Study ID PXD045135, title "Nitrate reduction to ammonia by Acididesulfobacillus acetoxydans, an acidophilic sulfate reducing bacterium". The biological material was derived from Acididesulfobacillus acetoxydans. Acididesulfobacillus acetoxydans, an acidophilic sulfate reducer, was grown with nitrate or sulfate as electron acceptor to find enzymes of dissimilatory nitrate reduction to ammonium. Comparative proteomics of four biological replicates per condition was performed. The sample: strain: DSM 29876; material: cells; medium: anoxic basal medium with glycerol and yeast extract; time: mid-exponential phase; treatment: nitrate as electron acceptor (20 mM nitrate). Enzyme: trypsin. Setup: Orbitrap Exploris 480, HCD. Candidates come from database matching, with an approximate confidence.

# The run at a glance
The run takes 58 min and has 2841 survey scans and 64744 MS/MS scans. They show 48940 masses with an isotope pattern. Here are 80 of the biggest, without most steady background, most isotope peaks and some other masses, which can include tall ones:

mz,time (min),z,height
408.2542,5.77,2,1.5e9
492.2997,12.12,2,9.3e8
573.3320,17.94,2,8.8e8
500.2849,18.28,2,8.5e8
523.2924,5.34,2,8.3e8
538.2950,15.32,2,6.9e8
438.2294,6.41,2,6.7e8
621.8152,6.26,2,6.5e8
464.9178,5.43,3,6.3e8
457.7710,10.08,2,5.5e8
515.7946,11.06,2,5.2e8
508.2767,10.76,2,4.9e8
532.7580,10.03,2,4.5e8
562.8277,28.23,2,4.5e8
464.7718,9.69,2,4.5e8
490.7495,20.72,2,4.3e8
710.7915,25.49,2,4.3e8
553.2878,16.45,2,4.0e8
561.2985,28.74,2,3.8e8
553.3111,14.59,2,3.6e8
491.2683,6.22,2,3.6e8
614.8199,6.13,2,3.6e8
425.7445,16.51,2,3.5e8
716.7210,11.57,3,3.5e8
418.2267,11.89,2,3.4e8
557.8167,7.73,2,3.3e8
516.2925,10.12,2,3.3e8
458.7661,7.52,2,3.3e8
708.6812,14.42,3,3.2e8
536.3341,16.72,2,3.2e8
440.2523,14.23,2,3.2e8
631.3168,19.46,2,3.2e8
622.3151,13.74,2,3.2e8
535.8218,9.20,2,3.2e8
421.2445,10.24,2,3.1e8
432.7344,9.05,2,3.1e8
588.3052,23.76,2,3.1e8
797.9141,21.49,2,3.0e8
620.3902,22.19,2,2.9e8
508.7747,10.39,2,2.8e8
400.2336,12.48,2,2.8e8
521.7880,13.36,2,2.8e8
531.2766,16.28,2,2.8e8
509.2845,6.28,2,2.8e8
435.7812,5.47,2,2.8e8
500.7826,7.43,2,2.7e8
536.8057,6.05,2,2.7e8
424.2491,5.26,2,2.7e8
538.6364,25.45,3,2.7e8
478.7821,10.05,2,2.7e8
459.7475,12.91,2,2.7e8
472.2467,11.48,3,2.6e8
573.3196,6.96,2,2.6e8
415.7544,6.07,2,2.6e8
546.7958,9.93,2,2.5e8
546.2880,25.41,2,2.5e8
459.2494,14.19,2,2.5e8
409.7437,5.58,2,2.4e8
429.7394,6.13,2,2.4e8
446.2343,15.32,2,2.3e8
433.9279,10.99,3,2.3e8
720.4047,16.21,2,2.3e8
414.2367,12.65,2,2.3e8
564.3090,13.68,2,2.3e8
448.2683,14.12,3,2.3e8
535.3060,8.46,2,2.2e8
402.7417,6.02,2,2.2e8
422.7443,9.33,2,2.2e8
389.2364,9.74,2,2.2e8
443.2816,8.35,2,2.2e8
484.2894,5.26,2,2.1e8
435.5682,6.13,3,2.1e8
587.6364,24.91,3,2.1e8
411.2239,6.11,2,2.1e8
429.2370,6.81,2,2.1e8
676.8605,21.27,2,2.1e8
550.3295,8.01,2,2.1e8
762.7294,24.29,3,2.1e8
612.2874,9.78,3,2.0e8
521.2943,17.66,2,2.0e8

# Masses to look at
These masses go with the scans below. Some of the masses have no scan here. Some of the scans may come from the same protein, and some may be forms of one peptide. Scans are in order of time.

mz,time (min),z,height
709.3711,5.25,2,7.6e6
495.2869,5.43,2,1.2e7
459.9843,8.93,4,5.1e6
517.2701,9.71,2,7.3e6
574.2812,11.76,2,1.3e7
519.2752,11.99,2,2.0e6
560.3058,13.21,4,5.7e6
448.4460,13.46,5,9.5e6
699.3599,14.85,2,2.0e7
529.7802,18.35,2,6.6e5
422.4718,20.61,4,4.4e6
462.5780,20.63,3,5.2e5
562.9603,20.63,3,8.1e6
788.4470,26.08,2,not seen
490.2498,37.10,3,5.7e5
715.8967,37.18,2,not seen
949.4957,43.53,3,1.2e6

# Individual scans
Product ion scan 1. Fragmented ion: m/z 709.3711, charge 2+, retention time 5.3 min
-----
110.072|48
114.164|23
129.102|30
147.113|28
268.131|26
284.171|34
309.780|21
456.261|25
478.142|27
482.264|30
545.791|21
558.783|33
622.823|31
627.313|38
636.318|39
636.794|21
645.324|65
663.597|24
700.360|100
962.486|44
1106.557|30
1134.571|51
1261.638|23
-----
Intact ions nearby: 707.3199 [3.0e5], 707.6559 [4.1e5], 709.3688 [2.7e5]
Top hit: RPNLAGHTDATHK
Confidence in the match: 90%
Fragment annotation:
-----
110.072|48 <immonium H>
114.164|23 <n/a>
129.102|30 <y1-H2O+>
147.113|28 <y1+>
268.131|26 <n/a>
284.171|34 <y2+>
309.780|21 <n/a>
456.261|25 <y4+>
478.142|27 <n/a>
482.264|30 <n/a>
545.791|21 <n/a>
558.783|33 <b11-H2O++>
622.823|31 <n/a>
627.313|38 <b12-H2O++>
636.318|39 <b12++>
636.794|21 <n/a>
645.324|65 <n/a>
663.597|24 <n/a>
700.360|100 <parent-H2O++>
962.486|44 <b9+>
1106.557|30 <n/a>
1134.571|51 <b11+>
1261.638|23 <y12+>
-----

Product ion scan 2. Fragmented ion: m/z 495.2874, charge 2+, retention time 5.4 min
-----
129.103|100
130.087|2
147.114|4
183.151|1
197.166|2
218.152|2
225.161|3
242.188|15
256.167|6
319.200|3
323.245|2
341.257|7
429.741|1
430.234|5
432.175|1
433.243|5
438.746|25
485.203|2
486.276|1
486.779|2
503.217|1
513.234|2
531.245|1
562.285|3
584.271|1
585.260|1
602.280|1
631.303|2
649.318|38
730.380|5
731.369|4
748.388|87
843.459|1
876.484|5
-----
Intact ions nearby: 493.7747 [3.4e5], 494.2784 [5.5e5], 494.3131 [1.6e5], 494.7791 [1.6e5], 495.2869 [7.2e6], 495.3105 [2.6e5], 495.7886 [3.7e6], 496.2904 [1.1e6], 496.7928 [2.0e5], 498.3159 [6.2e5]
Top hit: LKVSENTAK
Confidence in the match: 99%
Fragment annotation:
-----
129.103|100 <y1-H2O+>
130.087|2 <y1-NH3+>
147.114|4 <y1+>
183.151|1 <n/a>
197.166|2 <n/a>
218.152|2 <y2+>
225.161|3 <b2-NH3+>
242.188|15 <b2+>
256.167|6 <n/a>
319.200|3 <y3+>
323.245|2 <b3-H2O+>
341.257|7 <b3+>
429.741|1 <y8-H2O++>
430.234|5 <y8-NH3++>
432.175|1 <int SENT>
433.243|5 <y4+>
438.746|25 <y8++>
485.203|2 <n/a>
486.276|1 <n/a>
486.779|2 <parent-NH3++>
503.217|1 <n/a>
513.234|2 <n/a>
531.245|1 <n/a>
562.285|3 <y5+>
584.271|1 <n/a>
585.260|1 <n/a>
602.280|1 <n/a>
631.303|2 <y6-H2O+>
649.318|38 <y6+>
730.380|5 <y7-H2O+>
731.369|4 <y7-NH3+>
748.388|87 <y7+>
843.459|1 <b8+>
876.484|5 <y8+>
-----

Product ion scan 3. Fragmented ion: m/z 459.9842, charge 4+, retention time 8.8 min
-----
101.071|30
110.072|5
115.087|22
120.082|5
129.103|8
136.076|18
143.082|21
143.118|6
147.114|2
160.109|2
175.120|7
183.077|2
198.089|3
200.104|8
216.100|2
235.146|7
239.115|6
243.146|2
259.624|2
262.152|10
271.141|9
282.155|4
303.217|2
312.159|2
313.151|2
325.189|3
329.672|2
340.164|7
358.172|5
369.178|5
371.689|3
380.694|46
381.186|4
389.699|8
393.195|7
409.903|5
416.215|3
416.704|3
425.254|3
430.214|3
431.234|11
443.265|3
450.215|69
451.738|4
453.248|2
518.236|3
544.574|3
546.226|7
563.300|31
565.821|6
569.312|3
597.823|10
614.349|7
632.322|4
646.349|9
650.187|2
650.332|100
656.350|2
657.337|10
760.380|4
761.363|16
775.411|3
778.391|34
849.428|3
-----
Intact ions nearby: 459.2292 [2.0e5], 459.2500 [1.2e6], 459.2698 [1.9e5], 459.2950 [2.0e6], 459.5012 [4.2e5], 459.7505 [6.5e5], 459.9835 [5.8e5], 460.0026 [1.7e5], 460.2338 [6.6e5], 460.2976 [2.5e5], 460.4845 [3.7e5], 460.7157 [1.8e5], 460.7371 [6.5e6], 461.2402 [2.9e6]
Top hit: THSGYPGGLKEM(ox)PYKR
Confidence in the match: 40%
Fragment annotation:
-----
101.071|30 <n/a>
110.072|5 <immonium H>
115.087|22 <n/a>
120.082|5 <n/a>
129.103|8 <n/a>
136.076|18 <immonium Y>
143.082|21 <n/a>
143.118|6 <n/a>
147.114|2 <n/a>
160.109|2 <n/a>
175.120|7 <y1+>
183.077|2 <n/a>
198.089|3 <n/a>
200.104|8 <n/a>
216.100|2 <n/a>
235.146|7 <n/a>
239.115|6 <b2+>
243.146|2 <n/a>
259.624|2 <n/a>
262.152|10 <n/a>
271.141|9 <n/a>
282.155|4 <n/a>
303.217|2 <y2+>
312.159|2 <n/a>
313.151|2 <n/a>
325.189|3 <n/a>
329.672|2 <n/a>
340.164|7 <n/a>
358.172|5 <n/a>
369.178|5 <n/a>
371.689|3 <n/a>
380.694|46 <n/a>
381.186|4 <n/a>
389.699|8 <n/a>
393.195|7 <n/a>
409.903|5 <n/a>
416.215|3 <n/a>
416.704|3 <n/a>
425.254|3 <n/a>
430.214|3 <n/a>
431.234|11 <y11+++>
443.265|3 <n/a>
450.215|69 <n/a>
451.738|4 <n/a>
453.248|2 <n/a>
518.236|3 <n/a>
544.574|3 <n/a>
546.226|7 <n/a>
563.300|31 <n/a>
565.821|6 <y10-CH4SO++>
569.312|3 <y9++>
597.823|10 <y10++>
614.349|7 <y11-CH4SO++>
632.322|4 <n/a>
646.349|9 <y11++>
650.187|2 <n/a>
650.332|100 <n/a>
656.350|2 <n/a>
657.337|10 <n/a>
760.380|4 <n/a>
761.363|16 <n/a>
775.411|3 <y6-CH4SO+>
778.391|34 <n/a>
849.428|3 <n/a>
-----

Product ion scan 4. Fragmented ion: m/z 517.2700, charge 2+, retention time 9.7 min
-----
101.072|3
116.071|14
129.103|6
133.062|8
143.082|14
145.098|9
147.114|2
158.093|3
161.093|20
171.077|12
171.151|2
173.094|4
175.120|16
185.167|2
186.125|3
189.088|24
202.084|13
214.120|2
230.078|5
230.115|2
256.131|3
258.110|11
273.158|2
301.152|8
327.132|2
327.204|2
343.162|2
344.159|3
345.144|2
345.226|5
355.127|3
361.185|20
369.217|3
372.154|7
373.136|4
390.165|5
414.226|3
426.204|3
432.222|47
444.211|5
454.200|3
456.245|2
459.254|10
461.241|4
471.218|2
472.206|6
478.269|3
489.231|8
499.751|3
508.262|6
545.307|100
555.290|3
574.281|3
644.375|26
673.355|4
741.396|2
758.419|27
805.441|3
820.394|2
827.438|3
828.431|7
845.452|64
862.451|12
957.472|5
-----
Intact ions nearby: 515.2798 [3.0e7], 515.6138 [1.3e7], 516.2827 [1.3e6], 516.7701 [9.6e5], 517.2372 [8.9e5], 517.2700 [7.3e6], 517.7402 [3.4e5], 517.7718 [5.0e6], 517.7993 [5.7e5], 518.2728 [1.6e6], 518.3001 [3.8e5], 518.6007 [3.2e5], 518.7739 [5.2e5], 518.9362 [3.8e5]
Top hit: STSNVLAGER
Confidence in the match: 99%
Fragment annotation:
-----
101.072|3 <n/a>
116.071|14 <n/a>
129.103|6 <n/a>
133.062|8 <n/a>
143.082|14 <n/a>
145.098|9 <n/a>
147.114|2 <n/a>
158.093|3 <y1-NH3+>
161.093|20 <a2+>
171.077|12 <b2-H2O+>
171.151|2 <n/a>
173.094|4 <n/a>
175.120|16 <y1+>
185.167|2 <n/a>
186.125|3 <int NV-CO>
189.088|24 <b2+>
202.084|13 <int SN>
214.120|2 <int NV>
230.078|5 <n/a>
230.115|2 <n/a>
256.131|3 <n/a>
258.110|11 <b3-H2O+>
273.158|2 <y5++>
301.152|8 <int SNV>
327.132|2 <n/a>
327.204|2 <int NVL>
343.162|2 <n/a>
344.159|3 <y3-NH3+>
345.144|2 <n/a>
345.226|5 <n/a>
355.127|3 <n/a>
361.185|20 <y3+>
369.217|3 <n/a>
372.154|7 <b4-H2O+>
373.136|4 <b4-NH3+>
390.165|5 <b4+>
414.226|3 <y8-H2O++>
426.204|3 <n/a>
432.222|47 <y4+>
444.211|5 <n/a>
454.200|3 <n/a>
456.245|2 <n/a>
459.254|10 <n/a>
461.241|4 <a5+>
471.218|2 <b5-H2O+>
472.206|6 <b5-NH3+>
478.269|3 <n/a>
489.231|8 <b5+>
499.751|3 <n/a>
508.262|6 <parent-H2O++>
545.307|100 <y5+>
555.290|3 <n/a>
574.281|3 <n/a>
644.375|26 <y6+>
673.355|4 <b7+>
741.396|2 <y7-NH3+>
758.419|27 <y7+>
805.441|3 <n/a>
820.394|2 <n/a>
827.438|3 <y8-H2O+>
828.431|7 <y8-NH3+>
845.452|64 <y8+>
862.451|12 <n/a>
957.472|5 <n/a>
-----

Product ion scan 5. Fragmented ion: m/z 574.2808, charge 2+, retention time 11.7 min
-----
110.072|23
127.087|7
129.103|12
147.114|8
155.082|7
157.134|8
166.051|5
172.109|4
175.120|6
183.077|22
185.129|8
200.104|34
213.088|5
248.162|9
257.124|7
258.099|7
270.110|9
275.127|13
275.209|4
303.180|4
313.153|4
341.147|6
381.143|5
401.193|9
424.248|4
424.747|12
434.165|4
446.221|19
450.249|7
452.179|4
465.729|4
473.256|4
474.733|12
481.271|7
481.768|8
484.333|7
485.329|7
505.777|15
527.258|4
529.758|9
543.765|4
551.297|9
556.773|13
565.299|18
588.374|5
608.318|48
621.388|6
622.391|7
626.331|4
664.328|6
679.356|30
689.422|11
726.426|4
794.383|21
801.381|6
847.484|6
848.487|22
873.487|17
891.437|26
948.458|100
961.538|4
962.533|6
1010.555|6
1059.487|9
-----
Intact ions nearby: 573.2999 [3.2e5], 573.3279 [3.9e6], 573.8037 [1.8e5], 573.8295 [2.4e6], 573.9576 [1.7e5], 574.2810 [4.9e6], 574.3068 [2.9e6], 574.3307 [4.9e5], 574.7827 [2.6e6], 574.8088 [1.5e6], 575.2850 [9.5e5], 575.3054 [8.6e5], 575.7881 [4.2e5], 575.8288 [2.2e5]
Top hit: AQGPDAGTFGAR
Confidence in the match: 99%
Fragment annotation:
-----
110.072|23 <n/a>
127.087|7 <int GP-CO>
129.103|12 <n/a>
147.114|8 <n/a>
155.082|7 <int GP>
157.134|8 <n/a>
166.051|5 <n/a>
172.109|4 <a2+>
175.120|6 <y1+>
183.077|22 <b2-NH3+>
185.129|8 <n/a>
200.104|34 <b2+>
213.088|5 <int PD>
248.162|9 <n/a>
257.124|7 <b3+>
258.099|7 <n/a>
270.110|9 <int GPD>
275.127|13 <n/a>
275.209|4 <n/a>
303.180|4 <y3+>
313.153|4 <n/a>
341.147|6 <int GPDA>
381.143|5 <n/a>
401.193|9 <n/a>
424.248|4 <n/a>
424.747|12 <n/a>
434.165|4 <n/a>
446.221|19 <y9++>
450.249|7 <y4+>
452.179|4 <b5-NH3+>
465.729|4 <y10-H2O++>
473.256|4 <n/a>
474.733|12 <y10++>
481.271|7 <n/a>
481.768|8 <n/a>
484.333|7 <n/a>
485.329|7 <n/a>
505.777|15 <n/a>
527.258|4 <n/a>
529.758|9 <y11-H2O++>
543.765|4 <n/a>
551.297|9 <y5+>
556.773|13 <n/a>
565.299|18 <n/a>
588.374|5 <n/a>
608.318|48 <y6+>
621.388|6 <n/a>
622.391|7 <n/a>
626.331|4 <n/a>
664.328|6 <n/a>
679.356|30 <y7+>
689.422|11 <n/a>
726.426|4 <n/a>
794.383|21 <y8+>
801.381|6 <n/a>
847.484|6 <n/a>
848.487|22 <n/a>
873.487|17 <n/a>
891.437|26 <y9+>
948.458|100 <y10+>
961.538|4 <n/a>
962.533|6 <n/a>
1010.555|6 <n/a>
1059.487|9 <y11-NH3+>
-----

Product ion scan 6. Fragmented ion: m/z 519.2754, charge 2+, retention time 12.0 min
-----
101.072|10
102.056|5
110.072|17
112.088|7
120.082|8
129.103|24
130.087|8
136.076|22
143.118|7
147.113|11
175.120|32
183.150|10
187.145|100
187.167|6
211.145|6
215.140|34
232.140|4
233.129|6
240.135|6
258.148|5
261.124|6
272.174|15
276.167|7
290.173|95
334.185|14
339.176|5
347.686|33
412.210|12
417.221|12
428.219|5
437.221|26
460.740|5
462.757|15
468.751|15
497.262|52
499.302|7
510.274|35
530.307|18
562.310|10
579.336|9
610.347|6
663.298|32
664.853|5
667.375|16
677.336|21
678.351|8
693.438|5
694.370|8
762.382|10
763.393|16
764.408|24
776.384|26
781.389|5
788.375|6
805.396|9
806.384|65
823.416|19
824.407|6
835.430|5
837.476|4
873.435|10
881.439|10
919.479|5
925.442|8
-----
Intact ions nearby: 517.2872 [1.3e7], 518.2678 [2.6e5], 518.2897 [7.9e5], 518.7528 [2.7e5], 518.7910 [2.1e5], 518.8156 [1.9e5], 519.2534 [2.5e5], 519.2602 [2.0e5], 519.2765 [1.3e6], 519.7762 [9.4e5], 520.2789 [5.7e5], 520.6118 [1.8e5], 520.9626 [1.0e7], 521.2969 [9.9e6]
Top hit: TLEDFRTR
Confidence in the match: 99%
Fragment annotation:
-----
101.072|10 <n/a>
102.056|5 <immonium E>
110.072|17 <n/a>
112.088|7 <immonium R-NH3>
120.082|8 <immonium F>
129.103|24 <n/a>
130.087|8 <n/a>
136.076|22 <n/a>
143.118|7 <n/a>
147.113|11 <n/a>
175.120|32 <y1+>
183.150|10 <n/a>
187.145|100 <a2+>
187.167|6 <n/a>
211.145|6 <n/a>
215.140|34 <b2+>
232.140|4 <n/a>
233.129|6 <n/a>
240.135|6 <n/a>
258.148|5 <n/a>
261.124|6 <n/a>
272.174|15 <n/a>
276.167|7 <y2+>
290.173|95 <y4++>
334.185|14 <n/a>
339.176|5 <y5-NH3++>
347.686|33 <y5++>
412.210|12 <y6++>
417.221|12 <n/a>
428.219|5 <n/a>
437.221|26 <n/a>
460.740|5 <n/a>
462.757|15 <n/a>
468.751|15 <y7++>
497.262|52 <n/a>
499.302|7 <n/a>
510.274|35 <parent-H2O++>
530.307|18 <n/a>
562.310|10 <y4-NH3+>
579.336|9 <y4+>
610.347|6 <n/a>
663.298|32 <n/a>
664.853|5 <n/a>
667.375|16 <n/a>
677.336|21 <y5-NH3+>
678.351|8 <n/a>
693.438|5 <n/a>
694.370|8 <y5+>
762.382|10 <b6+>
763.393|16 <n/a>
764.408|24 <n/a>
776.384|26 <n/a>
781.389|5 <n/a>
788.375|6 <n/a>
805.396|9 <y6-H2O+>
806.384|65 <y6-NH3+>
823.416|19 <y6+>
824.407|6 <n/a>
835.430|5 <n/a>
837.476|4 <n/a>
873.435|10 <n/a>
881.439|10 <n/a>
919.479|5 <y7-NH3+>
925.442|8 <n/a>
-----

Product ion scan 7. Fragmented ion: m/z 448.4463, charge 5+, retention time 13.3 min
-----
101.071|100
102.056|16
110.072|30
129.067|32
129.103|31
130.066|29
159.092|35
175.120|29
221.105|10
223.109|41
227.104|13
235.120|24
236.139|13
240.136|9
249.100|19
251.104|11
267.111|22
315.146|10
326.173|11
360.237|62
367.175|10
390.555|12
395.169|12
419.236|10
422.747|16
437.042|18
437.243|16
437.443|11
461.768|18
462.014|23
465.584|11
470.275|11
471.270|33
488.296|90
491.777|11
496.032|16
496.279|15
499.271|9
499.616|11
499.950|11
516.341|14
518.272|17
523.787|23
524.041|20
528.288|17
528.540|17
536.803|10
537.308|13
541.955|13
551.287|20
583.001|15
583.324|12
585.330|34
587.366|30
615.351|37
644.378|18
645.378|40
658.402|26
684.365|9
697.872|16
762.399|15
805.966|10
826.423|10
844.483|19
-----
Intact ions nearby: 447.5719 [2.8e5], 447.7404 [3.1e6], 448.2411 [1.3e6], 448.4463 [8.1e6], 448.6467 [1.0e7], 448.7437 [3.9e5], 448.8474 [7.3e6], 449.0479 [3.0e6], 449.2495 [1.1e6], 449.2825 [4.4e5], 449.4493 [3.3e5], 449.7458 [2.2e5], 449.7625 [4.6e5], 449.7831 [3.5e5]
Top hit: GAEHPHLAQKPEVWAVQGKR
Confidence in the match: 99%
Fragment annotation:
-----
101.071|100 <a2+>
102.056|16 <immonium E>
110.072|30 <immonium H>
129.067|32 <b2+>
129.103|31 <n/a>
130.066|29 <n/a>
159.092|35 <immonium W>
175.120|29 <y1+>
221.105|10 <n/a>
223.109|41 <n/a>
227.104|13 <int PE>
235.120|24 <int HP>
236.139|13 <y4-NH3++>
240.136|9 <n/a>
249.100|19 <int EH-H2O>
251.104|11 <n/a>
267.111|22 <int EH>
315.146|10 <b6++>
326.173|11 <int PEV>
360.237|62 <y3+>
367.175|10 <a4+>
390.555|12 <y10+++>
395.169|12 <b4+>
419.236|10 <n/a>
422.747|16 <y7++>
437.042|18 <y19^5>
437.243|16 <y19^5 isotope>
437.443|11 <y19^5 2nd isotope>
461.768|18 <n/a>
462.014|23 <n/a>
465.584|11 <b13+++>
470.275|11 <n/a>
471.270|33 <y4-NH3+>
488.296|90 <y4+>
491.777|11 <n/a>
496.032|16 <n/a>
496.279|15 <n/a>
499.271|9 <n/a>
499.616|11 <y13+++>
499.950|11 <y13+++ isotope>
516.341|14 <n/a>
518.272|17 <n/a>
523.787|23 <n/a>
524.041|20 <n/a>
528.288|17 <y9-NH3++>
528.540|17 <n/a>
536.803|10 <y9++>
537.308|13 <y14+++>
541.955|13 <n/a>
551.287|20 <b15+++>
583.001|15 <y15+++>
583.324|12 <n/a>
585.330|34 <y10++>
587.366|30 <y5+>
615.351|37 <y16+++>
644.378|18 <n/a>
645.378|40 <n/a>
658.402|26 <y6+>
684.365|9 <n/a>
697.872|16 <b13++>
762.399|15 <n/a>
805.966|10 <n/a>
826.423|10 <b15++>
844.483|19 <y7+>
-----

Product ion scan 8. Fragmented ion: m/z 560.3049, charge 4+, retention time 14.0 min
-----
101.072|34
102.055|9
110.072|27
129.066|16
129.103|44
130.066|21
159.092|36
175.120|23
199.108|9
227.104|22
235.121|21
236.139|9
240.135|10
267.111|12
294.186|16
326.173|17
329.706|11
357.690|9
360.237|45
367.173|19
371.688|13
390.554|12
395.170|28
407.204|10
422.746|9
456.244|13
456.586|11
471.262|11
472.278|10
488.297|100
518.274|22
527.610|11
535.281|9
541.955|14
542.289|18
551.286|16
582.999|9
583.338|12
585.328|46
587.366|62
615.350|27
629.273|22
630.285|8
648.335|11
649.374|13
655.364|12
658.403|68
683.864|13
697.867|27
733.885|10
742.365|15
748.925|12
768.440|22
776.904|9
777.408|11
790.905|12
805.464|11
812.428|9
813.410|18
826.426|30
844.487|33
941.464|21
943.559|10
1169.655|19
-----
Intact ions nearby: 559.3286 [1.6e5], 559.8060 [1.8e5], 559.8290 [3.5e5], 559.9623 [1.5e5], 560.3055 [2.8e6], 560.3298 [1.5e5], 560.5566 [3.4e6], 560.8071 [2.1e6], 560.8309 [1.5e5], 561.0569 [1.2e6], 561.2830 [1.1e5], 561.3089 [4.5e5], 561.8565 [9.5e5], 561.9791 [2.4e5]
The same neutral mass as scan 7, in a different charge state. The peaks in common include that scan's y5+, y6+, y7+, y7++, y10++, y10+++, y15+++ and y16+++.
Top hit: GAEHPHLAQKPEVWAVQGKR
Confidence in the match: 99%
Fragment annotation:
-----
101.072|34 <a2+>
102.055|9 <immonium E>
110.072|27 <immonium H>
129.066|16 <b2+>
129.103|44 <n/a>
130.066|21 <n/a>
159.092|36 <immonium W>
175.120|23 <y1+>
199.108|9 <int PE-CO>
227.104|22 <int PE>
235.121|21 <int HP>
236.139|9 <y4-NH3++>
240.135|10 <n/a>
267.111|12 <int EH>
294.186|16 <y5++>
326.173|17 <int PEV>
329.706|11 <y6++>
357.690|9 <n/a>
360.237|45 <y3+>
367.173|19 <a4+>
371.688|13 <b7++>
390.554|12 <y10+++>
395.170|28 <b4+>
407.204|10 <b8++>
422.746|9 <y7++>
456.244|13 <n/a>
456.586|11 <n/a>
471.262|11 <n/a>
472.278|10 <y8++>
488.297|100 <y4+>
518.274|22 <n/a>
527.610|11 <b14+++>
535.281|9 <b10++>
541.955|14 <n/a>
542.289|18 <n/a>
551.286|16 <b15+++>
582.999|9 <y15+++>
583.338|12 <y15+++ isotope>
585.328|46 <y10++>
587.366|62 <y5+>
615.350|27 <y16+++>
629.273|22 <n/a>
630.285|8 <n/a>
648.335|11 <b12++>
649.374|13 <y11++>
655.364|12 <n/a>
658.403|68 <y6+>
683.864|13 <n/a>
697.867|27 <b13++>
733.885|10 <n/a>
742.365|15 <b7+>
748.925|12 <y13++>
768.440|22 <n/a>
776.904|9 <n/a>
777.408|11 <n/a>
790.905|12 <b14++>
805.464|11 <y14++>
812.428|9 <n/a>
813.410|18 <b8+>
826.426|30 <b15++>
844.487|33 <y7+>
941.464|21 <b9+>
943.559|10 <y8+>
1169.655|19 <y10+>
-----

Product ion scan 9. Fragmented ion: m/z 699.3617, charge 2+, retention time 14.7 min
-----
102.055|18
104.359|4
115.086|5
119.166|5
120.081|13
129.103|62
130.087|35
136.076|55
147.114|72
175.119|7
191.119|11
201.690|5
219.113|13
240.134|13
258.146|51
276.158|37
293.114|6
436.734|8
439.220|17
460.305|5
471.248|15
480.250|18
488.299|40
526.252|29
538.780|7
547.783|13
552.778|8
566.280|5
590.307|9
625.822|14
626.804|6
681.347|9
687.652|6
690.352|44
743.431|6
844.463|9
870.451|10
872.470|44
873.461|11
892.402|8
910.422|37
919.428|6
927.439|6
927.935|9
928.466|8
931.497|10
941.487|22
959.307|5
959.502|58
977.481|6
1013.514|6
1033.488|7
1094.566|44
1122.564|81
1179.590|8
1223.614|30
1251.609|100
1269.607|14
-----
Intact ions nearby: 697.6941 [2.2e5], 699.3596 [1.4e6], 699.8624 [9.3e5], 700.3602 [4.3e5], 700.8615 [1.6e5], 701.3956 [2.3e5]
Top hit: FALRPGTESYEK
Confidence in the match: 99%
Fragment annotation:
-----
102.055|18 <immonium E>
104.359|4 <n/a>
115.086|5 <n/a>
119.166|5 <n/a>
120.081|13 <immonium F>
129.103|62 <y1-H2O+>
130.087|35 <y1-NH3+>
136.076|55 <immonium Y>
147.114|72 <y1+>
175.119|7 <n/a>
191.119|11 <a2+>
201.690|5 <n/a>
219.113|13 <b2+>
240.134|13 <n/a>
258.146|51 <y2-H2O+>
276.158|37 <y2+>
293.114|6 <int YE>
436.734|8 <b8++>
439.220|17 <y3+>
460.305|5 <a4+>
471.248|15 <b9-H2O++>
480.250|18 <b9++>
488.299|40 <b4+>
526.252|29 <y4+>
538.780|7 <n/a>
547.783|13 <n/a>
552.778|8 <b10-H2O++>
566.280|5 <n/a>
590.307|9 <y10++>
625.822|14 <y11++>
626.804|6 <n/a>
681.347|9 <n/a>
687.652|6 <n/a>
690.352|44 <parent-H2O++>
743.431|6 <b7+>
844.463|9 <n/a>
870.451|10 <n/a>
872.470|44 <b8+>
873.461|11 <n/a>
892.402|8 <y8-H2O+>
910.422|37 <y8+>
919.428|6 <n/a>
927.439|6 <n/a>
927.935|9 <n/a>
928.466|8 <n/a>
931.497|10 <n/a>
941.487|22 <b9-H2O+>
959.307|5 <n/a>
959.502|58 <b9+>
977.481|6 <n/a>
1013.514|6 <n/a>
1033.488|7 <n/a>
1094.566|44 <a10+>
1122.564|81 <b10+>
1179.590|8 <y10+>
1223.614|30 <a11+>
1251.609|100 <b11+>
1269.607|14 <n/a>
-----

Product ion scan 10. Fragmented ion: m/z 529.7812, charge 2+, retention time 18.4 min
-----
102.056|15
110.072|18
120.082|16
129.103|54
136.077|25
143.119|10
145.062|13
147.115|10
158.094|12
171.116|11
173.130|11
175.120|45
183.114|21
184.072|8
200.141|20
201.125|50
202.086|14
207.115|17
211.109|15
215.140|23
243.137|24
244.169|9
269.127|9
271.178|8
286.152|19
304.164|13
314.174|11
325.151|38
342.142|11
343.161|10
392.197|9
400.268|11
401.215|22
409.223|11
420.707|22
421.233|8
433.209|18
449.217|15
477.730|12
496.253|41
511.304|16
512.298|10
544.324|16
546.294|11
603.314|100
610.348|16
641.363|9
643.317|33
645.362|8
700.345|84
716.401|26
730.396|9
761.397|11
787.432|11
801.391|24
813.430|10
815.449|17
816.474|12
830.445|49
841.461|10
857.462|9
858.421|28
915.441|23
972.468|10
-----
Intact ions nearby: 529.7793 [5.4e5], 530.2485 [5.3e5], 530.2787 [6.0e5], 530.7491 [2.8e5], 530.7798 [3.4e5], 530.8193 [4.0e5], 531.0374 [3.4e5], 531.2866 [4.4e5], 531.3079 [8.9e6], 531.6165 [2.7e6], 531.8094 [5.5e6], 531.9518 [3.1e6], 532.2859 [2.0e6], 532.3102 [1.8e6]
Top hit: EVNLGLEER
Confidence in the match: 99%
Fragment annotation:
-----
102.056|15 <a1+>
110.072|18 <n/a>
120.082|16 <n/a>
129.103|54 <n/a>
136.077|25 <n/a>
143.119|10 <n/a>
145.062|13 <n/a>
147.115|10 <n/a>
158.094|12 <y1-NH3+>
171.116|11 <n/a>
173.130|11 <n/a>
175.120|45 <y1+>
183.114|21 <n/a>
184.072|8 <n/a>
200.141|20 <n/a>
201.125|50 <a2+>
202.086|14 <n/a>
207.115|17 <n/a>
211.109|15 <b2-H2O+>
215.140|23 <n/a>
243.137|24 <n/a>
244.169|9 <n/a>
269.127|9 <n/a>
271.178|8 <n/a>
286.152|19 <y2-H2O+>
304.164|13 <y2+>
314.174|11 <n/a>
325.151|38 <b3-H2O+>
342.142|11 <n/a>
343.161|10 <b3+>
392.197|9 <n/a>
400.268|11 <n/a>
401.215|22 <n/a>
409.223|11 <n/a>
420.707|22 <n/a>
421.233|8 <n/a>
433.209|18 <y3+>
449.217|15 <n/a>
477.730|12 <n/a>
496.253|41 <n/a>
511.304|16 <n/a>
512.298|10 <n/a>
544.324|16 <n/a>
546.294|11 <y4+>
603.314|100 <y5+>
610.348|16 <n/a>
641.363|9 <n/a>
643.317|33 <n/a>
645.362|8 <n/a>
700.345|84 <n/a>
716.401|26 <y6+>
730.396|9 <n/a>
761.397|11 <n/a>
787.432|11 <n/a>
801.391|24 <n/a>
813.430|10 <n/a>
815.449|17 <n/a>
816.474|12 <n/a>
830.445|49 <y7+>
841.461|10 <n/a>
857.462|9 <n/a>
858.421|28 <n/a>
915.441|23 <n/a>
972.468|10 <n/a>
-----

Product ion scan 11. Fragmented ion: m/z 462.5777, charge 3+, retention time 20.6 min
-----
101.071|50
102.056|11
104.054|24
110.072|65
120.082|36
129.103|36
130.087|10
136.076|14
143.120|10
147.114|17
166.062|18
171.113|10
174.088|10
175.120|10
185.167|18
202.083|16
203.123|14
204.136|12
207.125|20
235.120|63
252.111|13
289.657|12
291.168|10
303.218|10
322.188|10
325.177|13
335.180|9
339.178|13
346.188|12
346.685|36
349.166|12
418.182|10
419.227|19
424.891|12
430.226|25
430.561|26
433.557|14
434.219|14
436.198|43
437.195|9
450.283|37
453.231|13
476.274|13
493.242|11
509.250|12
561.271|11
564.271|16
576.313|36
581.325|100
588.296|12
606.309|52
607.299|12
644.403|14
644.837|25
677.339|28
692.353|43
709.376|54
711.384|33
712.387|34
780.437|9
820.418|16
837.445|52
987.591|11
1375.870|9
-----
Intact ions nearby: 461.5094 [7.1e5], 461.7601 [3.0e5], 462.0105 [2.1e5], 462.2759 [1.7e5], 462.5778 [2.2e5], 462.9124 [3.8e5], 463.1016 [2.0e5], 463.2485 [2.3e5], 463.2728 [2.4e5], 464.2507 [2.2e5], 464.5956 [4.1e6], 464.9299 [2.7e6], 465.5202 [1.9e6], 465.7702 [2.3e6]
Top hit: PHNSLGAQMFRK
Confidence in the match: 99%
Fragment annotation:
-----
101.071|50 <immonium Q>
102.056|11 <n/a>
104.054|24 <immonium M>
110.072|65 <immonium H>
120.082|36 <immonium F>
129.103|36 <y1-H2O+>
130.087|10 <y1-NH3+>
136.076|14 <n/a>
143.120|10 <int LG-CO>
147.114|17 <y1+>
166.062|18 <n/a>
171.113|10 <int LG>
174.088|10 <int NS-CO>
175.120|10 <n/a>
185.167|18 <n/a>
202.083|16 <int NS>
203.123|14 <n/a>
204.136|12 <n/a>
207.125|20 <a2+>
235.120|63 <b2+>
252.111|13 <int HN>
289.657|12 <n/a>
291.168|10 <y4++>
303.218|10 <y2+>
322.188|10 <n/a>
325.177|13 <n/a>
335.180|9 <n/a>
339.178|13 <b7++>
346.188|12 <n/a>
346.685|36 <y5-NH3++>
349.166|12 <b3+>
418.182|10 <b4-H2O+>
419.227|19 <y7++>
424.891|12 <n/a>
430.226|25 <y11+++>
430.561|26 <y11+++ isotope>
433.557|14 <n/a>
434.219|14 <n/a>
436.198|43 <b4+>
437.195|9 <n/a>
450.283|37 <y3+>
453.231|13 <n/a>
476.274|13 <n/a>
493.242|11 <n/a>
509.250|12 <n/a>
561.271|11 <n/a>
564.271|16 <n/a>
576.313|36 <y10++>
581.325|100 <y4+>
588.296|12 <b6-H2O+>
606.309|52 <b6+>
607.299|12 <n/a>
644.403|14 <n/a>
644.837|25 <y11++>
677.339|28 <b7+>
692.353|43 <y5-NH3+>
709.376|54 <y5+>
711.384|33 <n/a>
712.387|34 <n/a>
780.437|9 <y6+>
820.418|16 <y7-NH3+>
837.445|52 <y7+>
987.591|11 <n/a>
1375.870|9 <n/a>
-----

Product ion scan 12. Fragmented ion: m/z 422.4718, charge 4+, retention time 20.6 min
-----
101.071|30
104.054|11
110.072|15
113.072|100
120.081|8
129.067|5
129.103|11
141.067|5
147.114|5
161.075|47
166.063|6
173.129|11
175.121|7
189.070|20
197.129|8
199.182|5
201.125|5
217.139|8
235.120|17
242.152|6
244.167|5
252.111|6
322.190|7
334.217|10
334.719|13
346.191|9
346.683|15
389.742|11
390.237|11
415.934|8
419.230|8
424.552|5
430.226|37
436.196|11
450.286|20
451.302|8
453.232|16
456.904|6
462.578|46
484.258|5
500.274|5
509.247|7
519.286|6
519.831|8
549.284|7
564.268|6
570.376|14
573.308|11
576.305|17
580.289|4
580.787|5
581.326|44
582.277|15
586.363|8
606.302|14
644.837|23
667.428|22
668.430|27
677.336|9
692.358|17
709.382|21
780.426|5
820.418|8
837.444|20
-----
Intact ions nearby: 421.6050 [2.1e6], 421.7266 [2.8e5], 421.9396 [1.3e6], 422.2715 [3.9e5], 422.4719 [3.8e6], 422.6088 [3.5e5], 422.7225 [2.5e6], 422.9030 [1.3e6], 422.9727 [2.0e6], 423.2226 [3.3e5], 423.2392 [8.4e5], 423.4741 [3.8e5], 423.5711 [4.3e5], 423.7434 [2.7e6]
Against scan 11, this peptide measures about 301.15 Da heavier. The two peak together, so the shorter may have broken off the longer in the ion source. Shared peaks include that scan's y4+, y5+, y6+, y7+, y7++, y10++, y11++ and y11+++.
Top hit: GMLPHNSLGAQMFRK
Confidence in the match: 99%
Fragment annotation:
-----
101.071|30 <immonium Q>
104.054|11 <immonium M>
110.072|15 <immonium H>
113.072|100 <n/a>
120.081|8 <immonium F>
129.067|5 <int GA>
129.103|11 <y1-H2O+>
141.067|5 <n/a>
147.114|5 <y1+>
161.075|47 <a2+>
166.063|6 <n/a>
173.129|11 <int SL-CO>
175.121|7 <n/a>
189.070|20 <b2+>
197.129|8 <n/a>
199.182|5 <n/a>
201.125|5 <int SL>
217.139|8 <n/a>
235.120|17 <int PH>
242.152|6 <int LGA>
244.167|5 <n/a>
252.111|6 <int HN>
322.190|7 <n/a>
334.217|10 <n/a>
334.719|13 <n/a>
346.191|9 <n/a>
346.683|15 <y5-NH3++>
389.742|11 <n/a>
390.237|11 <n/a>
415.934|8 <n/a>
419.230|8 <y7++>
424.552|5 <n/a>
430.226|37 <y11+++>
436.196|11 <int PHNS>
450.286|20 <y3+>
451.302|8 <n/a>
453.232|16 <n/a>
456.904|6 <n/a>
462.578|46 <y12+++>
484.258|5 <n/a>
500.274|5 <y13+++>
509.247|7 <n/a>
519.286|6 <y9++>
519.831|8 <n/a>
549.284|7 <int PHNSL>
564.268|6 <n/a>
570.376|14 <n/a>
573.308|11 <n/a>
576.305|17 <y10++>
580.289|4 <n/a>
580.787|5 <n/a>
581.326|44 <y4+>
582.277|15 <n/a>
586.363|8 <n/a>
606.302|14 <int PHNSLG>
644.837|23 <y11++>
667.428|22 <n/a>
668.430|27 <n/a>
677.336|9 <n/a>
692.358|17 <y5-NH3+>
709.382|21 <y5+>
780.426|5 <y6+>
820.418|8 <y7-NH3+>
837.444|20 <y7+>
-----

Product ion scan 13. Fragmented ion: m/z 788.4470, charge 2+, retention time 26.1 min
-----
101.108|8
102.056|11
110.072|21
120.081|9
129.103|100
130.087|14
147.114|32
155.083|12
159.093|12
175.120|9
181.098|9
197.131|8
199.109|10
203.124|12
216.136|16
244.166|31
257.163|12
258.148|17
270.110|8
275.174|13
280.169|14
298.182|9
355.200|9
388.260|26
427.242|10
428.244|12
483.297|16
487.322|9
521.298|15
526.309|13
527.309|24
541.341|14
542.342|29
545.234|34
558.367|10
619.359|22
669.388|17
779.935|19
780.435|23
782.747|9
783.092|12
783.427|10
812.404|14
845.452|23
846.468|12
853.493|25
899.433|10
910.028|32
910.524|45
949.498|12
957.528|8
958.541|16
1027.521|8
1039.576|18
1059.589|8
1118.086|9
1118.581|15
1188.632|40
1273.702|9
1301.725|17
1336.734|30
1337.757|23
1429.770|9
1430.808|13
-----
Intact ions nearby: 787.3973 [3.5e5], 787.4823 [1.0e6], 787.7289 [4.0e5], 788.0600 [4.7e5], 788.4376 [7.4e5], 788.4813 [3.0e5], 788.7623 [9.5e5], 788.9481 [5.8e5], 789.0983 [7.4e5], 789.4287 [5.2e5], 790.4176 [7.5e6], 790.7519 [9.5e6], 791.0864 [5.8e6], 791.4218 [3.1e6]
Top hit: RVYSLPELTEIQK
Confidence in the match: 99%
Fragment annotation:
-----
101.108|8 <immonium K>
102.056|11 <immonium E>
110.072|21 <n/a>
120.081|9 <n/a>
129.103|100 <y1-H2O+>
130.087|14 <y1-NH3+>
147.114|32 <y1+>
155.083|12 <n/a>
159.093|12 <n/a>
175.120|9 <n/a>
181.098|9 <n/a>
197.131|8 <n/a>
199.109|10 <n/a>
203.124|12 <n/a>
216.136|16 <n/a>
244.166|31 <n/a>
257.163|12 <y2-H2O+>
258.148|17 <y2-NH3+>
270.110|8 <n/a>
275.174|13 <y2+>
280.169|14 <n/a>
298.182|9 <n/a>
355.200|9 <n/a>
388.260|26 <y3+>
427.242|10 <n/a>
428.244|12 <n/a>
483.297|16 <n/a>
487.322|9 <n/a>
521.298|15 <b9-H2O++>
526.309|13 <n/a>
527.309|24 <n/a>
541.341|14 <n/a>
542.342|29 <n/a>
545.234|34 <n/a>
558.367|10 <n/a>
619.359|22 <b5+>
669.388|17 <n/a>
779.935|19 <parent-NH3++>
780.435|23 <parent-NH3++ isotope>
782.747|9 <n/a>
783.092|12 <n/a>
783.427|10 <n/a>
812.404|14 <n/a>
845.452|23 <b7+>
846.468|12 <n/a>
853.493|25 <n/a>
899.433|10 <n/a>
910.028|32 <n/a>
910.524|45 <n/a>
949.498|12 <n/a>
957.528|8 <y8+>
958.541|16 <b8+>
1027.521|8 <n/a>
1039.576|18 <n/a>
1059.589|8 <b9+>
1118.086|9 <n/a>
1118.581|15 <n/a>
1188.632|40 <b10+>
1273.702|9 <n/a>
1301.725|17 <b11+>
1336.734|30 <n/a>
1337.757|23 <n/a>
1429.770|9 <b12+>
1430.808|13 <n/a>
-----
Probable co-eluting peptide: KWDDPGLSKPSLWGTHAVGALK [z=3] - 558.367: y6+, 853.493: y9+, 899.433: b8+, 1027.521: b9+, 1039.576: y10+

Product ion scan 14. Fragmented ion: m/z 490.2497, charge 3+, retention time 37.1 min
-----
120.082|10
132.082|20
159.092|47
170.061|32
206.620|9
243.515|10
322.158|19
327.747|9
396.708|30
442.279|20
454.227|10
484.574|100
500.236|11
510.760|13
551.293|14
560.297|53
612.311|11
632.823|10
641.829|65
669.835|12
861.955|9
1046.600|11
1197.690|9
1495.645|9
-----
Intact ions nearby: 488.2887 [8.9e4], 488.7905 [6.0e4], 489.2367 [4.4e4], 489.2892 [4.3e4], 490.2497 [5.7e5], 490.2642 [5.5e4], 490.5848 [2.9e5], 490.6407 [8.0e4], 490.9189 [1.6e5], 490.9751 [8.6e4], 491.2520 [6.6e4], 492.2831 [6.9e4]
Top hit: WYVIDAAGLPLGR with a calcium ion in place of two protons (+37.947 Da) (unlocalised)
Confidence in the match: 40%
Fragment annotation:
-----
120.082|10 <n/a>
132.082|20 <n/a>
159.092|47 <immonium W>
170.061|32 <n/a>
206.620|9 <n/a>
243.515|10 <n/a>
322.158|19 <a2+>
327.747|9 <n/a>
396.708|30 <n/a>
442.279|20 <y4+>
454.227|10 <n/a>
484.574|100 <parent-NH3+++>
500.236|11 <n/a>
510.760|13 <y10++>
551.293|14 <y11-H2O++>
560.297|53 <y11++>
612.311|11 <n/a>
632.823|10 <y12-H2O++>
641.829|65 <y12++>
669.835|12 <n/a>
861.955|9 <n/a>
1046.600|11 <n/a>
1197.690|9 <n/a>
1495.645|9 <n/a>
-----

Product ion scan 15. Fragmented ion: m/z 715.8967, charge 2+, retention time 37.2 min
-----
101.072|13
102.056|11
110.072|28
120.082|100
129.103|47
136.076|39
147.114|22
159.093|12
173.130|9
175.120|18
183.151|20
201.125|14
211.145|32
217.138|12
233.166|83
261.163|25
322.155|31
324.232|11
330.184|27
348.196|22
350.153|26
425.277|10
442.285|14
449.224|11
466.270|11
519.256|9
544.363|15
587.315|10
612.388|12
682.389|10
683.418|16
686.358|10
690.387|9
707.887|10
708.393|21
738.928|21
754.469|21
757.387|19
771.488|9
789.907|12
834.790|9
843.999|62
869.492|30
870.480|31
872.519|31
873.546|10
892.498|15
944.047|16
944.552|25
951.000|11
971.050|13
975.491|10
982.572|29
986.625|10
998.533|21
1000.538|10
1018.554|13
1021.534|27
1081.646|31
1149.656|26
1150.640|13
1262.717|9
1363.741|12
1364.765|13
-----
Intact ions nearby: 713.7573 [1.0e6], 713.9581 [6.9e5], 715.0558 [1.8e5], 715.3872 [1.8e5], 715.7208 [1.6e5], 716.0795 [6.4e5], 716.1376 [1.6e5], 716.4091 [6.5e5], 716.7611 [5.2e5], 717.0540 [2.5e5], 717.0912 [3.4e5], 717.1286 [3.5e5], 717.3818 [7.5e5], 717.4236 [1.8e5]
Top hit: WYVIDAAGLPLGR
Confidence in the match: 99%
Fragment annotation:
-----
101.072|13 <n/a>
102.056|11 <n/a>
110.072|28 <n/a>
120.082|100 <n/a>
129.103|47 <n/a>
136.076|39 <immonium Y>
147.114|22 <n/a>
159.093|12 <immonium W>
173.130|9 <n/a>
175.120|18 <y1+>
183.151|20 <n/a>
201.125|14 <n/a>
211.145|32 <n/a>
217.138|12 <n/a>
233.166|83 <n/a>
261.163|25 <n/a>
322.155|31 <a2+>
324.232|11 <int LPL>
330.184|27 <n/a>
348.196|22 <n/a>
350.153|26 <b2+>
425.277|10 <n/a>
442.285|14 <y4+>
449.224|11 <b3+>
466.270|11 <n/a>
519.256|9 <n/a>
544.363|15 <n/a>
587.315|10 <n/a>
612.388|12 <y6+>
682.389|10 <n/a>
683.418|16 <y7+>
686.358|10 <n/a>
690.387|9 <n/a>
707.887|10 <n/a>
708.393|21 <n/a>
738.928|21 <n/a>
754.469|21 <y8+>
757.387|19 <n/a>
771.488|9 <n/a>
789.907|12 <n/a>
834.790|9 <n/a>
843.999|62 <n/a>
869.492|30 <y9+>
870.480|31 <n/a>
872.519|31 <n/a>
873.546|10 <n/a>
892.498|15 <n/a>
944.047|16 <n/a>
944.552|25 <n/a>
951.000|11 <n/a>
971.050|13 <n/a>
975.491|10 <n/a>
982.572|29 <y10+>
986.625|10 <n/a>
998.533|21 <n/a>
1000.538|10 <n/a>
1018.554|13 <n/a>
1021.534|27 <n/a>
1081.646|31 <y11+>
1149.656|26 <n/a>
1150.640|13 <n/a>
1262.717|9 <n/a>
1363.741|12 <n/a>
1364.765|13 <n/a>
-----
Probable co-eluting peptide: FLSLPIITLKEGQQIGYVK [z=3] - 147.114: y1+, 261.163: b2+, 348.196: b3+, 466.270: y4+, 892.498: y8+, 1021.534: y9+, 1262.717: y11+

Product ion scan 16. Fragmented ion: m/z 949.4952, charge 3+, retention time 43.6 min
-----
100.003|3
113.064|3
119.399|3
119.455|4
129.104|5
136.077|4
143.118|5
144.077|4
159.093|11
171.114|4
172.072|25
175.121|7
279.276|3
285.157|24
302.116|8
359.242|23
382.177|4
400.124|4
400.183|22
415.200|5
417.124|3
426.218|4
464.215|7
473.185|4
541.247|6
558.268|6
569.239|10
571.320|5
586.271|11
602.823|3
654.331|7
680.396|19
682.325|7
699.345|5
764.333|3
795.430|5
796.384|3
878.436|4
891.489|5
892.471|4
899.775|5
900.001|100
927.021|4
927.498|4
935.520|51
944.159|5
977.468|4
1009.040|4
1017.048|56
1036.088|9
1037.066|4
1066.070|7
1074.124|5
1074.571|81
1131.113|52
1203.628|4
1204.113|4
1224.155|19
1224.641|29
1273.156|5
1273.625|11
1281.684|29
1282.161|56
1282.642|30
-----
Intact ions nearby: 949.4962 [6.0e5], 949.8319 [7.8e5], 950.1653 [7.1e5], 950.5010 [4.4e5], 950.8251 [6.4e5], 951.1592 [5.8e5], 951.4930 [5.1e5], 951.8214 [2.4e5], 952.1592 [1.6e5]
Top hit: NGIDWLDYAPLNDTYGIVVRPDIAR
Confidence in the match: 99%
Fragment annotation:
-----
100.003|3 <n/a>
113.064|3 <n/a>
119.399|3 <n/a>
119.455|4 <n/a>
129.104|5 <n/a>
136.077|4 <immonium Y>
143.118|5 <int GI-CO>
144.077|4 <a2+>
159.093|11 <immonium W>
171.114|4 <int GI>
172.072|25 <b2+>
175.121|7 <y1+>
279.276|3 <n/a>
285.157|24 <b3+>
302.116|8 <int DW>
359.242|23 <y3+>
382.177|4 <b4-H2O+>
400.124|4 <n/a>
400.183|22 <b4+>
415.200|5 <int IDW>
417.124|3 <n/a>
426.218|4 <n/a>
464.215|7 <n/a>
473.185|4 <n/a>
541.247|6 <n/a>
558.268|6 <a5+>
569.239|10 <b5-NH3+>
571.320|5 <y5+>
586.271|11 <b5+>
602.823|3 <n/a>
654.331|7 <n/a>
680.396|19 <y12++>
682.325|7 <b6-NH3+>
699.345|5 <b6+>
764.333|3 <n/a>
795.430|5 <n/a>
796.384|3 <b7-H2O+>
878.436|4 <n/a>
891.489|5 <y16-NH3++>
892.471|4 <y23+++>
899.775|5 <n/a>
900.001|100 <y16++>
927.021|4 <y17-NH3++>
927.498|4 <n/a>
935.520|51 <y17++>
944.159|5 <n/a>
977.468|4 <n/a>
1009.040|4 <n/a>
1017.048|56 <y18++>
1036.088|9 <n/a>
1037.066|4 <n/a>
1066.070|7 <y19-NH3++>
1074.124|5 <n/a>
1074.571|81 <y19++>
1131.113|52 <y20++>
1203.628|4 <n/a>
1204.113|4 <n/a>
1224.155|19 <y21++>
1224.641|29 <n/a>
1273.156|5 <y22-NH3++>
1273.625|11 <n/a>
1281.684|29 <y22++>
1282.161|56 <n/a>
1282.642|30 <n/a>
-----

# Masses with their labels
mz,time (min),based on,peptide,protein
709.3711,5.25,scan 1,RPNLAGHTDATHK,"Uncharacterized domain UPF0066, YaeB-like domain (A0A8S0Y2D2)"
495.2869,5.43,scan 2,LKVSENTAK,Nicotinate phosphoribosyltransferase (A0A8S0Y237)
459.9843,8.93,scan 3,THSGYPGGLKEM(ox)PYKR (only a guess),"rplM, if the peptide is right"
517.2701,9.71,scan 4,STSNVLAGER,Nicotinate phosphoribosyltransferase (A0A8S0Y237)
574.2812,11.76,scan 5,AQGPDAGTFGAR,Nicotinate phosphoribosyltransferase (A0A8S0Y237)
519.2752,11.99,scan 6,TLEDFRTR,Nicotinate phosphoribosyltransferase (A0A8S0Y237)
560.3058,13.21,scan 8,GAEHPHLAQKPEVWAVQGKR,rplM
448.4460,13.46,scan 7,GAEHPHLAQKPEVWAVQGKR,rplM
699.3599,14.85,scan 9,FALRPGTESYEK,fabZ
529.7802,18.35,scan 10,EVNLGLEER,Nicotinate phosphoribosyltransferase (A0A8S0Y237)
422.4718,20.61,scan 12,GMLPHNSLGAQMFRK,rplM
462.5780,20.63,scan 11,PHNSLGAQMFRK,rplM
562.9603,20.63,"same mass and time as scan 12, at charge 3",GMLPHNSLGAQMFRK,rplM
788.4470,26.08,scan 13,RVYSLPELTEIQK,Nicotinate phosphoribosyltransferase (A0A8S0Y237)
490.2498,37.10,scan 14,WYVIDAAGLPLGR + a calcium ion in place of two protons (+37.947 Da) (site open) (only a guess),"rplM, if the peptide is right"
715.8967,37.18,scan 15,WYVIDAAGLPLGR,rplM
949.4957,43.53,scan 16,NGIDWLDYAPLNDTYGIVVRPDIAR,Periplasmic glycine betaine/choline-binding (Lipo)protein of an ABC-type transport system (Osmoprotectant binding protein) (A0A8S0Y2B3)

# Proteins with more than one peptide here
- Scans 2, 4, 5, 6, 10 and 13: 6 peptides of Nicotinate phosphoribosyltransferase (DEACI_0507, A0A8S0Y237). These scans cover residues 154-165, 174-183, 338-346, 395-402, 414-426 and 466-474 of its 476 residues.
- Scans 7, 8, 11, 12 and 15: 4 peptides of Large ribosomal subunit protein uL13 (rplM, A0A8S0XVB5). These scans cover residues 15-27, 107-121 and 127-146 of its 150 residues. Scans 3 and 14 may belong here too.